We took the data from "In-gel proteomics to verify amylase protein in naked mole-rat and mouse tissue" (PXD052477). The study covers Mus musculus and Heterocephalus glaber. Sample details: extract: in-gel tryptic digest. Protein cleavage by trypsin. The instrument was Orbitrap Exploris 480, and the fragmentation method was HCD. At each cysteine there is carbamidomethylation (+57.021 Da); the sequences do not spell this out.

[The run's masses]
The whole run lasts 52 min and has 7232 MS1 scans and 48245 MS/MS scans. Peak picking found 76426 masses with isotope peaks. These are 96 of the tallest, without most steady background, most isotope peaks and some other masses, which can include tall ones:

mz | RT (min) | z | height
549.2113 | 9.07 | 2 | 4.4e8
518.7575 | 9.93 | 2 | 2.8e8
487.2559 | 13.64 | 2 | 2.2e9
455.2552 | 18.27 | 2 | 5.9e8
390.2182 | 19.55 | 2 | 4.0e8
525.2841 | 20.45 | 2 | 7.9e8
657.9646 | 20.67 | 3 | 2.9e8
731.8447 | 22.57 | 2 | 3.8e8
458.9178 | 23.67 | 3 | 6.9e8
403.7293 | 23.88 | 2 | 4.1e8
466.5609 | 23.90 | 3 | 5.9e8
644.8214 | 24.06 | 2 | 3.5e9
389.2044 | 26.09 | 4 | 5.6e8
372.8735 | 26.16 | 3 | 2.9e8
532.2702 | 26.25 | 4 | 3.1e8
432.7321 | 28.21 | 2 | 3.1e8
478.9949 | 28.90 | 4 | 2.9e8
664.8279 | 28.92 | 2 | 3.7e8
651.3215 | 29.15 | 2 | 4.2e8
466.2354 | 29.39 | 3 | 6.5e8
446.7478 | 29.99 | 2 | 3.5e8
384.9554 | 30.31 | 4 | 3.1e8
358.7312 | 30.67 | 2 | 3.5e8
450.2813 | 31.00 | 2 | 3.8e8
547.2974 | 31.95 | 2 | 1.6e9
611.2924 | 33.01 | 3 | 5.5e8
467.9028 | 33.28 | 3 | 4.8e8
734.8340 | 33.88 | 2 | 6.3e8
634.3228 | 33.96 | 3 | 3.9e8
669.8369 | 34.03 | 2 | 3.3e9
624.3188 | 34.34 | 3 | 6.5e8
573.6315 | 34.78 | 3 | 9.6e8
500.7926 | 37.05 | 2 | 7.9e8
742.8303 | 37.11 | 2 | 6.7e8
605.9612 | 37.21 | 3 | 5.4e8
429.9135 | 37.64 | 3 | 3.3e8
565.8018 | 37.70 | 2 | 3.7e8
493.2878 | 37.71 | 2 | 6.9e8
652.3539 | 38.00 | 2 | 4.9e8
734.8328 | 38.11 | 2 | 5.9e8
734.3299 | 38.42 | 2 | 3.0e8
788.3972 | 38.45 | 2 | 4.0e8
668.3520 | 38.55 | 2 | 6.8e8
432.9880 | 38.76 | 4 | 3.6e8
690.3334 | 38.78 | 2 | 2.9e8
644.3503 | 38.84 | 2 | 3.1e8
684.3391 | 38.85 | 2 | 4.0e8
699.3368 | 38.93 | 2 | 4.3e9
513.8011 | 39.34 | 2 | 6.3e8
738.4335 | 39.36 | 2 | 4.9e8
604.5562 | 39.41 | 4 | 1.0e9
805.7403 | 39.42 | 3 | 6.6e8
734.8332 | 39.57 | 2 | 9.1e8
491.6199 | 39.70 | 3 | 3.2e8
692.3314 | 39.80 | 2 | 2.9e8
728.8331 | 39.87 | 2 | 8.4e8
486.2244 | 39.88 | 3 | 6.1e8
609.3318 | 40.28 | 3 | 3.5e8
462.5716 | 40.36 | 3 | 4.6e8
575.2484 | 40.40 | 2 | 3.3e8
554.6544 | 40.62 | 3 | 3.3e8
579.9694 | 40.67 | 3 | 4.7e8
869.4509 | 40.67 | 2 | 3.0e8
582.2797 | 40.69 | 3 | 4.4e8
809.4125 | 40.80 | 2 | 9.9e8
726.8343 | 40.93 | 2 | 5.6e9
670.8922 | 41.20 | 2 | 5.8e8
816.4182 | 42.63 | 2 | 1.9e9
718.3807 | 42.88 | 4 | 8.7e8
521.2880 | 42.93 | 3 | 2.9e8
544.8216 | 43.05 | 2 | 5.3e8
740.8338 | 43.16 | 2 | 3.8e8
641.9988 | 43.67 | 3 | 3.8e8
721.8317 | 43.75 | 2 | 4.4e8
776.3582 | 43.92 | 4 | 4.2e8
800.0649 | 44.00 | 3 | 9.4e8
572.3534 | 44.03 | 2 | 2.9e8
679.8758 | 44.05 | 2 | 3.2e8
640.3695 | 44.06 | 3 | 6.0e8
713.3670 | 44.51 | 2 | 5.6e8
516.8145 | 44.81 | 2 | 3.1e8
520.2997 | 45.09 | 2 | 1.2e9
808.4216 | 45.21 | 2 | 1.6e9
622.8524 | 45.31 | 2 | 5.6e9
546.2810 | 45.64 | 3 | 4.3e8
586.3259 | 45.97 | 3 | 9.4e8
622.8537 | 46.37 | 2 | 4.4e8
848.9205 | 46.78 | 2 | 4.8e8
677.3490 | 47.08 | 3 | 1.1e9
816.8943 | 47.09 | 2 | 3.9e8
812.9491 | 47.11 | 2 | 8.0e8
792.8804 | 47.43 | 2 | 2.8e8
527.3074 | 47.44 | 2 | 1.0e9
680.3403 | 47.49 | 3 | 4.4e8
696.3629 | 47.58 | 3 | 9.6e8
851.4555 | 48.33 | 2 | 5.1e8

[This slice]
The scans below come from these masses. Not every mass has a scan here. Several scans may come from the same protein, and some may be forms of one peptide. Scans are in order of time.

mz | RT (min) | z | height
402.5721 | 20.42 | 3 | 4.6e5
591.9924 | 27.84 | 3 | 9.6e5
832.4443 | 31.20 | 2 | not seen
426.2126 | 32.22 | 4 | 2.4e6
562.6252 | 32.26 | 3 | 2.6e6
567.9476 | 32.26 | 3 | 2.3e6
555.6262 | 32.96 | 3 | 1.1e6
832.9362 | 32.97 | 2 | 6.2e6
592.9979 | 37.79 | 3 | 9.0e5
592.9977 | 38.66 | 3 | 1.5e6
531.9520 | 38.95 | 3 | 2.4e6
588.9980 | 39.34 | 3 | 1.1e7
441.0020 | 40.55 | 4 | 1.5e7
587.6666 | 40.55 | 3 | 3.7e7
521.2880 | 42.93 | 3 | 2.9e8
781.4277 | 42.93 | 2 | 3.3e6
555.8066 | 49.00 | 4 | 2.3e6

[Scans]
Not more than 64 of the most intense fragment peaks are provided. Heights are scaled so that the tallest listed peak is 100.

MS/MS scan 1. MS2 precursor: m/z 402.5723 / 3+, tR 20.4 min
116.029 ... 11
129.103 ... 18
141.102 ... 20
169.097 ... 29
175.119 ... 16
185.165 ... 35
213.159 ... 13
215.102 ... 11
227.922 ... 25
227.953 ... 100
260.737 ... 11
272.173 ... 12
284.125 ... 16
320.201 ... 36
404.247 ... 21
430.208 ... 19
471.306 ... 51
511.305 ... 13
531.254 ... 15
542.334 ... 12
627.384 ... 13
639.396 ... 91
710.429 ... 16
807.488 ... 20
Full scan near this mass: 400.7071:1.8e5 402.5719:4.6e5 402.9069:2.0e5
Labelled peaks: y1-H2O (129.103) | internal AP-CO (141.102) | internal AP (169.097) | a2 (185.165) | b2 (213.159) | internal VD (215.102) | internal DAP (284.125) | y6++ (320.201) | y8++ (404.247) | y4 (471.306) | y6 (639.396) | y7 (710.429) | y8 (807.488)
Leading candidate: LVDAPAPAPARK [near certain]

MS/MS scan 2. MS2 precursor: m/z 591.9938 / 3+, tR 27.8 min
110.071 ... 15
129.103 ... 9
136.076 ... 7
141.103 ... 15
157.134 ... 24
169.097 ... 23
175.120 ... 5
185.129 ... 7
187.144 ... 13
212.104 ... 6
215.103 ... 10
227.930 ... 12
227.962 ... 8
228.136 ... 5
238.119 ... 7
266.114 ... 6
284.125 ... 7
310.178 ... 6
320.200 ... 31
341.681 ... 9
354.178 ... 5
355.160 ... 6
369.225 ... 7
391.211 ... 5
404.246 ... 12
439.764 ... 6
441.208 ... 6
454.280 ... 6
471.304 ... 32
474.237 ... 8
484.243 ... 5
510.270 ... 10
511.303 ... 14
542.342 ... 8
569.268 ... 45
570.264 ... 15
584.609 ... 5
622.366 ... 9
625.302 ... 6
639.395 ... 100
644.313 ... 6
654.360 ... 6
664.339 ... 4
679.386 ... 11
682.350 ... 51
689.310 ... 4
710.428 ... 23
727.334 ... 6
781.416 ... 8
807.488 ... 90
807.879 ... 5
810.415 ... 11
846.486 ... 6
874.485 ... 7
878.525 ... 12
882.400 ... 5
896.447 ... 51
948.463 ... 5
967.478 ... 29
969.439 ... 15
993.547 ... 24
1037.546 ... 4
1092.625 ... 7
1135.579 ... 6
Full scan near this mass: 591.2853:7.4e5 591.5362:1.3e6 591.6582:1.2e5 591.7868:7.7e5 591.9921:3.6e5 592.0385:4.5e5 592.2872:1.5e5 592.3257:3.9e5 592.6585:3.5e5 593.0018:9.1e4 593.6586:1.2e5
Compared with scan 1, the neutral mass is about 568.26 Da heavier. Shared peaks include that scan's y4, y6, y6++, y7, y8 and y8++. Moved by the same mass: that scan's b2 to 781.416 (b9 here).
Labelled peaks: y1-H2O (129.103) | internal AP-CO (141.103) | internal AP (169.097) | b2-H2O (212.104) | internal VD (215.103) | b3-NH3 (284.125) | y6++ (320.200) | b4-H2O (354.178) | b4-NH3 (355.160) | y8++ (404.246) | y9++ (439.764) | b5 (441.208) | y4-NH3 (454.280) | y4 (471.304) | y5 (542.342) | b7 (569.268) | y6-NH3 (622.366) | y6 (639.395) | a8 (654.360) | b8-H2O (664.339) | b8 (682.350) | y7 (710.428) | b9 (781.416) | y8 (807.488) | y9 (878.525) | b10 (896.447) | b11 (967.478) | y10 (993.547) | y11 (1092.625) | b13 (1135.579)
Leading candidate: QTAAS(-h2o)AGLVDAPAPAPARK [likely]; alternatively QT(-h2o)AASAGLVDAPAPAPARK [long shot]

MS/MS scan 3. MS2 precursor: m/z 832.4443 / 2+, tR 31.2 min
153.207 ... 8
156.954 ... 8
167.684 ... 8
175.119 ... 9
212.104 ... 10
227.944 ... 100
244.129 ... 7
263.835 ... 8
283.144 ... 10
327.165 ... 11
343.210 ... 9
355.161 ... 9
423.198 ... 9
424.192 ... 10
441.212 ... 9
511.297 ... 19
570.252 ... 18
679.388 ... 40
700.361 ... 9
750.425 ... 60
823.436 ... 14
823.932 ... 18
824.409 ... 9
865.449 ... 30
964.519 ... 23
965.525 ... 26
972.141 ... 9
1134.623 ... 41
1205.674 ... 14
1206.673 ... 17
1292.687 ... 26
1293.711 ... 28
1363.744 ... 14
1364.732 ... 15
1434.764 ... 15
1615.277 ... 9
Labelled peaks: y1 (175.119) | b2-H2O (212.104) | internal TAA (244.129) | b3-H2O (283.144) | y3 (343.210) | b4-NH3 (355.161) | b5-H2O (441.212) | y5 (511.297) | b7-NH3 (570.252) | y7 (679.388) | b8 (700.361) | y8 (750.425) | p-H2O++ (823.436) | p-NH3++ (823.932) | y9 (865.449) | y10 (964.519) | y10 M+1 (965.525) | y12 (1134.623) | y13 (1205.674) | y13 M+1 (1206.673) | y14 (1292.687) | y15 (1363.744) | y16 (1434.764)
Leading candidate: QTAASAGLVDAPAPAPAR [near certain]

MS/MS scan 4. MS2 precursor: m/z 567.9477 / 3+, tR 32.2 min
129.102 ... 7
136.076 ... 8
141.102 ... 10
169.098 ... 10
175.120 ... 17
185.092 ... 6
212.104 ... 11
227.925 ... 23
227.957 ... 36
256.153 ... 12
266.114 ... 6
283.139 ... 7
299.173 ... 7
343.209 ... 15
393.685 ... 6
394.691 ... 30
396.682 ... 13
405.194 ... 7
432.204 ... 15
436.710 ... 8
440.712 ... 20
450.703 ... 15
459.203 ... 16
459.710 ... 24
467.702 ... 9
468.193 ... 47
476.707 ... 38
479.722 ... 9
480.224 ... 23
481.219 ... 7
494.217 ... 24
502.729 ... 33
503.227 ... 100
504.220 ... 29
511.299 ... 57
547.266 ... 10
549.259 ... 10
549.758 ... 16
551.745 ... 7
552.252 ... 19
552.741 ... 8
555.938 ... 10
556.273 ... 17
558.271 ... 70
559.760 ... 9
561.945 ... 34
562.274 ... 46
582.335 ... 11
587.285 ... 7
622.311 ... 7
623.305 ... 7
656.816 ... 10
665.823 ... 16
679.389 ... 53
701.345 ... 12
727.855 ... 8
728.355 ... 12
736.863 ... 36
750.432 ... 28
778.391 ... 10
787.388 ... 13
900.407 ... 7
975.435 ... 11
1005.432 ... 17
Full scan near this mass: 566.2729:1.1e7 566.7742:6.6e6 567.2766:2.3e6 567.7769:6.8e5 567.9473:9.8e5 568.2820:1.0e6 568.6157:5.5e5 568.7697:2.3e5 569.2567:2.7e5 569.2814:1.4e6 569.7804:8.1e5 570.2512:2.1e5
Against scan 3, the neutral mass is about 37.95 Da heavier. The peaks in common include that scan's y1, y3, y5, y7 and y8.
Labelled peaks: internal AP-CO (141.102) | internal AP (169.098) | y1 (175.120) | b2-H2O (212.104) | y5++ (256.153) | b3-H2O (283.139) | y3 (343.209) | y5 (511.299) | p-H2O+++ (561.945) | p-NH3+++ (562.274) | y6 (582.335) | b7 (587.285) | y13++ (622.311) | y14-H2O++ (656.816) | y14++ (665.823) | y7 (679.389) | y15++ (701.345) | y16-H2O++ (727.855) | y16-NH3++ (728.355) | y16++ (736.863) | y8 (750.432) | y17-H2O++ (778.391) | y17++ (787.388) | b11-H2O (1005.432)
Leading candidate: QTAASAGLVDAPAPAPAR with a calcium ion in place of two protons (+37.947 Da); the site is not settled [very likely]

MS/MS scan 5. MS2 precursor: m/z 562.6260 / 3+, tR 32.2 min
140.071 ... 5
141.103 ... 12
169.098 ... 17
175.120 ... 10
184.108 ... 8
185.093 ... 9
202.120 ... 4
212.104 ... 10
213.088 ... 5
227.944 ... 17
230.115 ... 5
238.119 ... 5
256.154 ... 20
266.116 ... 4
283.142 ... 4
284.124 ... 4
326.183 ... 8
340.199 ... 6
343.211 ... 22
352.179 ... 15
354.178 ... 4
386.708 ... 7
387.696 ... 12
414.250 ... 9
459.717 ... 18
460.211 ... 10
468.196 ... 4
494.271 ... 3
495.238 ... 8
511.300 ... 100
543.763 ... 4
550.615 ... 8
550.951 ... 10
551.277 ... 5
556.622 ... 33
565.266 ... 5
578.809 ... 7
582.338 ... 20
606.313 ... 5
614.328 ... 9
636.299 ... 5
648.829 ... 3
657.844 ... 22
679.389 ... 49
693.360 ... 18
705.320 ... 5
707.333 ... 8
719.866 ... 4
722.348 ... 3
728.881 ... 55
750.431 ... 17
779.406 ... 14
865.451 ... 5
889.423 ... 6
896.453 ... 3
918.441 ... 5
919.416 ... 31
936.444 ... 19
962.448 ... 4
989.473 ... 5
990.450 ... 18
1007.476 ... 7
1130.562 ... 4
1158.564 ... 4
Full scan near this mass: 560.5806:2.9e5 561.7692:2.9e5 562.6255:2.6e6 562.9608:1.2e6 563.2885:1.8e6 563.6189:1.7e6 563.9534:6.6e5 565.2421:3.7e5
Labelled peaks: no assignments
Leading candidate: not identified

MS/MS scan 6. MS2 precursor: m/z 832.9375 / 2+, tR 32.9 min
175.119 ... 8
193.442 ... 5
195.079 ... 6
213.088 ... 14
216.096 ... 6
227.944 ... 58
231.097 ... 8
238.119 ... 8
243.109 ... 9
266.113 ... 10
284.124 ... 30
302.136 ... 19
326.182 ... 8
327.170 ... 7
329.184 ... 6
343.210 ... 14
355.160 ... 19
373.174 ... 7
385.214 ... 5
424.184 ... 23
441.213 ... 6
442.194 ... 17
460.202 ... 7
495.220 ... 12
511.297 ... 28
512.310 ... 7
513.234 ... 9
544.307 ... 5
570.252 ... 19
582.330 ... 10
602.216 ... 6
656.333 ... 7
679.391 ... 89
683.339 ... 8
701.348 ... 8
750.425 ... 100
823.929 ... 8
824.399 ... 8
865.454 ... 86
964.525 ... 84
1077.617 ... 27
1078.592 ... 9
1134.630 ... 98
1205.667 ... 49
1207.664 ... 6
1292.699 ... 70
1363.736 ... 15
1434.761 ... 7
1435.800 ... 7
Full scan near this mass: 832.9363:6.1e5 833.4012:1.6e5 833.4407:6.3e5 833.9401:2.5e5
Against scan 3, this peptide measures about 0.99 Da heavier. Shared peaks include that scan's y8, y9, y10, y12, y13, y14, y15 and y16. Moved by the same mass: that scan's b8 to 701.348.
Labelled peaks: y1 (175.119) | b2-H2O (213.088) | b2 (231.097) | b3-H2O (284.124) | b3 (302.136) | y3-NH3 (326.182) | internal SAGL (329.184) | y3 (343.210) | b4-H2O (355.160) | b4 (373.174) | b5-H2O (442.194) | b5 (460.202) | y5 (511.297) | b6-H2O (513.234) | b7-H2O (570.252) | y6 (582.330) | y7 (679.391) | b8-H2O (683.339) | b8 (701.348) | y8 (750.425) | p-H2O++ (823.929) | y9 (865.454) | y10 (964.525) | y11 (1077.617) | y12 (1134.630) | y13 (1205.667) | y14 (1292.699) | y15 (1363.736) | y16 (1434.761)
Leading candidate: Q(deam)TAASAGLVDAPAPAPAR [near certain]

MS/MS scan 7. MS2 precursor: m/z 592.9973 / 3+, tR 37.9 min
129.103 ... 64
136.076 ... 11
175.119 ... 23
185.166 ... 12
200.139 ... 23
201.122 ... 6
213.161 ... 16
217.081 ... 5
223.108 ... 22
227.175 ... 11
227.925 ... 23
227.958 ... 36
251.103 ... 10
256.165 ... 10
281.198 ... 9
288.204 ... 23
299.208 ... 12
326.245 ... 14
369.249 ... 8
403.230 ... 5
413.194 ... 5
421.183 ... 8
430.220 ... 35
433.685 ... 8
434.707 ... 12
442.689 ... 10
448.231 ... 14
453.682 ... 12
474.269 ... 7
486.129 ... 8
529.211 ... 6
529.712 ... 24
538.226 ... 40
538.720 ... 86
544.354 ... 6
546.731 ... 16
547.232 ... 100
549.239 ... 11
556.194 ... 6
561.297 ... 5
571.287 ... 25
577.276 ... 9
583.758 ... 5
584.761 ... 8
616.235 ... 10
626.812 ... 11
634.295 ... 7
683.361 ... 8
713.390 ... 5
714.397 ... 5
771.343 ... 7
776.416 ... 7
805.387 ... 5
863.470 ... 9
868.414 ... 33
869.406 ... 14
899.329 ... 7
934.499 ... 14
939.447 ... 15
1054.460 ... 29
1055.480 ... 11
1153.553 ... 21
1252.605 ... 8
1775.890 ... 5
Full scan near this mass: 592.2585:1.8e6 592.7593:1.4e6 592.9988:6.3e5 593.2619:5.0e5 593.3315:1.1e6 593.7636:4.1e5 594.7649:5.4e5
Labelled peaks: y1 (175.119) | b2 (200.139) | b3-H2O (281.198) | b3 (299.208) | internal VLL (326.245) | internal DAPH (421.183) | y3-H2O (430.220) | y7++ (434.707) | y3 (448.231) | y10++ (577.276) | y11++ (626.812) | y5 (634.295) | y12++ (683.361) | y6 (771.343) | y7 (868.414) | y8 (939.447) | y9 (1054.460) | y10 (1153.553) | y11 (1252.605)
Leading candidate: AKVLLVVDAPHADW(ox)AR [likely]

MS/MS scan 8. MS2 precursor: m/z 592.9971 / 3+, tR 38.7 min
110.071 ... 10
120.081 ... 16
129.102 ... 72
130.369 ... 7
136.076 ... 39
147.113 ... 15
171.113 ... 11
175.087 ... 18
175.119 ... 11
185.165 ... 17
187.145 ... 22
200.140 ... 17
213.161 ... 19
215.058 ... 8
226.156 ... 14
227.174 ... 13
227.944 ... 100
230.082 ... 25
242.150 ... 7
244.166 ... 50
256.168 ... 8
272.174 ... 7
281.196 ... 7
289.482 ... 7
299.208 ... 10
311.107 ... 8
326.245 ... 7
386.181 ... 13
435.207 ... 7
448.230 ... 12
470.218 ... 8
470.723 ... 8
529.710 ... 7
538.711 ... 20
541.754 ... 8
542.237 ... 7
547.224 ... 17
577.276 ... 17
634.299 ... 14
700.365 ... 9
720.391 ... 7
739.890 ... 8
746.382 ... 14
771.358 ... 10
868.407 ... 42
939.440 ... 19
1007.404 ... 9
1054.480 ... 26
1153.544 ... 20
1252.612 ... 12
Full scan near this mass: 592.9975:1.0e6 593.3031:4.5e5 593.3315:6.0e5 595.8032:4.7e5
Labelled peaks: imm(H) (110.071) | y1 (175.119) | b2 (200.140) | b3-H2O (281.196) | b3 (299.208) | internal VLL (326.245) | y6++ (386.181) | y3 (448.230) | y8++ (470.218) | y8++ M+1 (470.723) | y10++ (577.276) | y5 (634.299) | y13++ (739.890) | y6 (771.358) | y7 (868.407) | y8 (939.440) | y9 (1054.480) | y10 (1153.544) | y11 (1252.612)
Leading candidate: AKVLLVVDAPHADW(ox)AR [likely]

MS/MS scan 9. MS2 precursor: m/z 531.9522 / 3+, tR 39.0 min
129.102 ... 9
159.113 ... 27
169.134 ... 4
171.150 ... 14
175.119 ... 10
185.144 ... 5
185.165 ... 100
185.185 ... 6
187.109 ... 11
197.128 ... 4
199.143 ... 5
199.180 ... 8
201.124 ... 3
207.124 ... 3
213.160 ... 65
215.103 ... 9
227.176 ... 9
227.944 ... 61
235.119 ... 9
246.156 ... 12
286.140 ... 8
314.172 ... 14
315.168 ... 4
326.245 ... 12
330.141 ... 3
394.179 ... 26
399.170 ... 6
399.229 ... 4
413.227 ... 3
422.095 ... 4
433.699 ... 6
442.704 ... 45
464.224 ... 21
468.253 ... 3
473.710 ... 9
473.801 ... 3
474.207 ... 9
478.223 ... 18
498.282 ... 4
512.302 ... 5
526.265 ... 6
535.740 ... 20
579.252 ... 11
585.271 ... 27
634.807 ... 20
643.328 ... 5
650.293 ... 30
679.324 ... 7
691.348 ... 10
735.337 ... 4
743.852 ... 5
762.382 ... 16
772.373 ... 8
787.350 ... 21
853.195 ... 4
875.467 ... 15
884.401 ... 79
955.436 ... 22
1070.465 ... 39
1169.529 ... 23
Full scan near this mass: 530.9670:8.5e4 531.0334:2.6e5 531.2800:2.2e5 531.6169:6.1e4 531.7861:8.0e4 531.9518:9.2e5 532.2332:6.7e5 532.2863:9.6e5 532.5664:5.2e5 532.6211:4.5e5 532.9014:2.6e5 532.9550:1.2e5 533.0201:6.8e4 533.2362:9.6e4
Labelled peaks: internal VV-CO (171.150) | y1 (175.119) | a2 (185.165) | internal VD-CO (187.109) | internal VV (199.143) | internal LL-CO (199.180) | internal PH-CO (207.124) | b2 (213.160) | internal VD (215.103) | internal LL (227.176) | internal PH (235.119) | y2 (246.156) | internal VDA (286.140) | internal VVD (314.172) | b3 (326.245) | y6++ (394.179) | y7-H2O++ (433.699) | y7++ (442.704) | y3 (464.224) | y8++ (478.223) | y9++ (535.740) | y4 (579.252) | y10++ (585.271) | y11++ (634.807) | y5 (650.293) | y12++ (691.348) | y6 (787.350) | y7 (884.401) | y8 (955.436) | y9 (1070.465) | y10 (1169.529)
Leading candidate: VLLVVDAPHADW(diox)AR [very likely]

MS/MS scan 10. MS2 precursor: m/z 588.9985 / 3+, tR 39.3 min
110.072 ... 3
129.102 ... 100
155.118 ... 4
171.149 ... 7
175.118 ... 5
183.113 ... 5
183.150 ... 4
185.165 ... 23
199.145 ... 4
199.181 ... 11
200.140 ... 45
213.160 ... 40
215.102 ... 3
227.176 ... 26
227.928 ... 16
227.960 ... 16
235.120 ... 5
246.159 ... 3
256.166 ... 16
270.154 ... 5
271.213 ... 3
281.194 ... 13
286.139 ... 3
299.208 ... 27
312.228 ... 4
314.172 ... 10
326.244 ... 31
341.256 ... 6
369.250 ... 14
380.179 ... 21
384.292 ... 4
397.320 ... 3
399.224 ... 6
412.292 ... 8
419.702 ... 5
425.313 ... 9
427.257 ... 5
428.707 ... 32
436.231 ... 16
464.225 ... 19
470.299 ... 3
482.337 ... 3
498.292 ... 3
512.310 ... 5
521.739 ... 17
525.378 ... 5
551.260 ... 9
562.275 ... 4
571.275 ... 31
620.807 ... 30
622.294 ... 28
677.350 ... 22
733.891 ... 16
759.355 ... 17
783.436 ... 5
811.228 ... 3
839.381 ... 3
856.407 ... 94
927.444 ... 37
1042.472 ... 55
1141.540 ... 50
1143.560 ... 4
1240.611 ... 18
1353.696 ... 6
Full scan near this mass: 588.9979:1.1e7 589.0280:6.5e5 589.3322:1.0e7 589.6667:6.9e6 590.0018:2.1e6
Labelled peaks: imm(H) (110.072) | internal VV-CO (171.149) | y1 (175.118) | b2-NH3 (183.113) | internal VL-CO (185.165) | internal VV (199.145) | internal LL-CO (199.181) | b2 (200.140) | internal VL (213.160) | internal VD (215.102) | internal LL (227.176) | internal PH (235.120) | y2 (246.159) | a3 (271.213) | b3-H2O (281.194) | internal VDA (286.139) | b3 (299.208) | internal LVV (312.228) | internal VVD (314.172) | internal VLL (326.244) | internal KVL (341.256) | y6++ (380.179) | b4 (412.292) | y7-H2O++ (419.702) | internal VLLV (425.313) | internal LVVD (427.257) | y7++ (428.707) | y3 (436.231) | y8++ (464.225) | y9++ (521.739) | b5 (525.378) | y4 (551.260) | y10-H2O++ (562.275) | y10++ (571.275) | y11++ (620.807) | y5 (622.294) | y12++ (677.350) | y13++ (733.891) | y6 (759.355) | y14++ (783.436) | y7-NH3 (839.381) | y7 (856.407) | y8 (927.444) | y9 (1042.472) | y10 (1141.540) | y11 (1240.611) | y12 (1353.696)
Leading candidate: AKVLLVVDAPHADW(kyn)AR [very likely]

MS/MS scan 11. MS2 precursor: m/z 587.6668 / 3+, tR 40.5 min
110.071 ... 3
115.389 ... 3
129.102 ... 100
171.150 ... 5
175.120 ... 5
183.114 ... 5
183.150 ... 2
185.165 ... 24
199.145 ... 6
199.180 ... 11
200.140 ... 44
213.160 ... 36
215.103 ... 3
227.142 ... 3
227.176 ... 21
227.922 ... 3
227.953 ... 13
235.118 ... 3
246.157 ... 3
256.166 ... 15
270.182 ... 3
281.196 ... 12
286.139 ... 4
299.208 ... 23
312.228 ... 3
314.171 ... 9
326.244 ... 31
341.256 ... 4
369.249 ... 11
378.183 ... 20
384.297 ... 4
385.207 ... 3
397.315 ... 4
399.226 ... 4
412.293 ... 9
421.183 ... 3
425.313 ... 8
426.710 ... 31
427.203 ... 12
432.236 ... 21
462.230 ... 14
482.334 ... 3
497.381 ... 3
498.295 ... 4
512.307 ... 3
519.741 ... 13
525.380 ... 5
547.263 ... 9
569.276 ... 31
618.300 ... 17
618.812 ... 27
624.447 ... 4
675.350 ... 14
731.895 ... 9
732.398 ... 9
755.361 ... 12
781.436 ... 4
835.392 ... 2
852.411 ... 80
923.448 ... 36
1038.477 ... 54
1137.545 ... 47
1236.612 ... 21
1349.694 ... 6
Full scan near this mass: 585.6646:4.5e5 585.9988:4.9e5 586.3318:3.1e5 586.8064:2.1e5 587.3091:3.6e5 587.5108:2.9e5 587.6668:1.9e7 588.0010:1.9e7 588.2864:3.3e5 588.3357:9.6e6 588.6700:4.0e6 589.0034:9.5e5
Compared with scan 10, this peptide measures about 4.00 Da lighter. Shared peaks include that scan's b2, b3, b4, b5, y1 and y2. Shifted by that mass, divided by the ion's charge: scan 10's y3 to 432.236, y4 to 547.263, y5 to 618.300, y6 to 755.361, y6++ to 378.183.
Labelled peaks: imm(H) (110.071) | internal VV-CO (171.150) | y1 (175.120) | b2-NH3 (183.114) | internal VL-CO (185.165) | internal VV (199.145) | internal LL-CO (199.180) | b2 (200.140) | internal VL (213.160) | internal VD (215.103) | internal LL (227.176) | internal PH (235.118) | y2 (246.157) | b3-H2O (281.196) | internal VDA (286.139) | b3 (299.208) | internal LVV (312.228) | internal VVD (314.171) | internal VLL (326.244) | internal KVL (341.256) | y6++ (378.183) | a4 (384.297) | internal VVDA (385.207) | b4 (412.293) | internal DAPH (421.183) | internal VLLV (425.313) | y7++ (426.710) | y3 (432.236) | y8++ (462.230) | a5 (497.381) | y9++ (519.741) | b5 (525.380) | y4 (547.263) | y10++ (569.276) | y5 (618.300) | y11++ (618.812) | b6 (624.447) | y12++ (675.350) | y13++ (731.895) | y13++ M+1 (732.398) | y6 (755.361) | y14++ (781.436) | y7-NH3 (835.392) | y7 (852.411) | y8 (923.448) | y9 (1038.477) | y10 (1137.545) | y11 (1236.612) | y12 (1349.694)
Leading candidate: AKVLLVVDAPHADWAR [near certain]

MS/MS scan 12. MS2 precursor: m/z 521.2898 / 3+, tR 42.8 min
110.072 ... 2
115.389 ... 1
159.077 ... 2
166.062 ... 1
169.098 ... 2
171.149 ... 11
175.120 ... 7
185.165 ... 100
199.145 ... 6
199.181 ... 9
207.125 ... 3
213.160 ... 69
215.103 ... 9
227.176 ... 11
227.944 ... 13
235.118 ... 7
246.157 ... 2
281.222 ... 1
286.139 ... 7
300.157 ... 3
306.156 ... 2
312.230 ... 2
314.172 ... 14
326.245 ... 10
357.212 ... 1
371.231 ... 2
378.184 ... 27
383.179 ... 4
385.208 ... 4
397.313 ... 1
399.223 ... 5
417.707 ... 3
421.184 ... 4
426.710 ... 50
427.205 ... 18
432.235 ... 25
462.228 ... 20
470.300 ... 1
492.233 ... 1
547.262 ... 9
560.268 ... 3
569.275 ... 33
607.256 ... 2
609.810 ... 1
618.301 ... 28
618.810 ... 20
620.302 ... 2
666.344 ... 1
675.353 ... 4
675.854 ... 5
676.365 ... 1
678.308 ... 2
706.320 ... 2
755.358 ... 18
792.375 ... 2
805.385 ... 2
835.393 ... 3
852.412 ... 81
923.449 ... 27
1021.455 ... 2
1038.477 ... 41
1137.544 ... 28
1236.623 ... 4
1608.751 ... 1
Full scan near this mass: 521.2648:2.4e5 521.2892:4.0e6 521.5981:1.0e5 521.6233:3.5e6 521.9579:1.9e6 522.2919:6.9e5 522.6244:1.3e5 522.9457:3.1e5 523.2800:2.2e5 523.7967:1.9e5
Relative to scan 9, the neutral mass is about 31.99 Da lighter. Shared peaks include that scan's b2, b3, y1 and y2. Moved by the same mass, divided by the ion's charge: scan 9's y3 to 432.235, y4 to 547.262, y5 to 618.301, y6 to 755.358, y6++ to 378.184.
Labelled peaks: imm(H) (110.072) | internal AP (169.098) | internal VV-CO (171.149) | y1 (175.120) | a2 (185.165) | internal VV (199.145) | internal LL-CO (199.181) | internal PH-CO (207.125) | b2 (213.160) | internal VD (215.103) | internal LL (227.176) | internal PH (235.118) | y2 (246.157) | internal VDA (286.139) | internal APH (306.156) | internal LVV (312.230) | internal VVD (314.172) | b3 (326.245) | y6++ (378.184) | internal VVDA (385.208) | y7-H2O++ (417.707) | internal DAPH (421.184) | y7++ (426.710) | y3 (432.235) | y8++ (462.228) | y4 (547.262) | y10-H2O++ (560.268) | y10++ (569.275) | y11-H2O++ (609.810) | y5 (618.301) | y11++ (618.810) | y12-H2O++ (666.344) | y12++ (675.353) | y12++ M+1 (675.854) | y6 (755.358) | y7-NH3 (835.393) | y7 (852.412) | y8 (923.449) | y9-NH3 (1021.455) | y9 (1038.477) | y10 (1137.544) | y11 (1236.623)
Leading candidate: VLLVVDAPHADWAR [near certain]

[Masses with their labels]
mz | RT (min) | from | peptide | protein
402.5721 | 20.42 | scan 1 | LVDAPAPAPARK | Syn2
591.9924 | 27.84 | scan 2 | QTAAS(-h2o)AGLVDAPAPAPARK (uncertain) | Syn2, if the peptide is right
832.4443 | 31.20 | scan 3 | QTAASAGLVDAPAPAPAR | Syn2
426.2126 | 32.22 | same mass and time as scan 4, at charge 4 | QTAASAGLVDAPAPAPAR, carrying a calcium ion in place of two protons (+37.947 Da) at an undetermined site | Syn2
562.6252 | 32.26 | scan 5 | unknown | -
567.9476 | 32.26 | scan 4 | QTAASAGLVDAPAPAPAR with a calcium ion in place of two protons (+37.947 Da); the site is not settled | Syn2
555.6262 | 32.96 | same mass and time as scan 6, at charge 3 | Q(deam)TAASAGLVDAPAPAPAR | Syn2
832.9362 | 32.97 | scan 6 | Q(deam)TAASAGLVDAPAPAPAR | Syn2
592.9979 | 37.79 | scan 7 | AKVLLVVDAPHADW(ox)AR (uncertain) | Syn2, if the peptide is right
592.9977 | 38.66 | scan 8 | AKVLLVVDAPHADW(ox)AR (uncertain) | Syn2, if the peptide is right
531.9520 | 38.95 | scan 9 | VLLVVDAPHADW(diox)AR | Syn2
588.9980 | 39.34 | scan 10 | AKVLLVVDAPHADW(kyn)AR | Syn2
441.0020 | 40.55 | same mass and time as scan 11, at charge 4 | AKVLLVVDAPHADWAR | Syn2
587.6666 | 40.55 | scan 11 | AKVLLVVDAPHADWAR | Syn2
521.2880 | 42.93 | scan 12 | VLLVVDAPHADWAR | Syn2
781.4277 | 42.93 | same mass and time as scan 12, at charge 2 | VLLVVDAPHADWAR | Syn2
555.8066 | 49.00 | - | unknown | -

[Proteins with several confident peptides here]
- Scans 1, 3, 4, 6, 9, 10, 11 and 12: 4 peptides of Synapsin-2 (Syn2, A0AAX6QK57, Heterocephalus glaber). These scans cover residues 83-117 of its 571 residues. Scans 2, 7 and 8 may belong here too.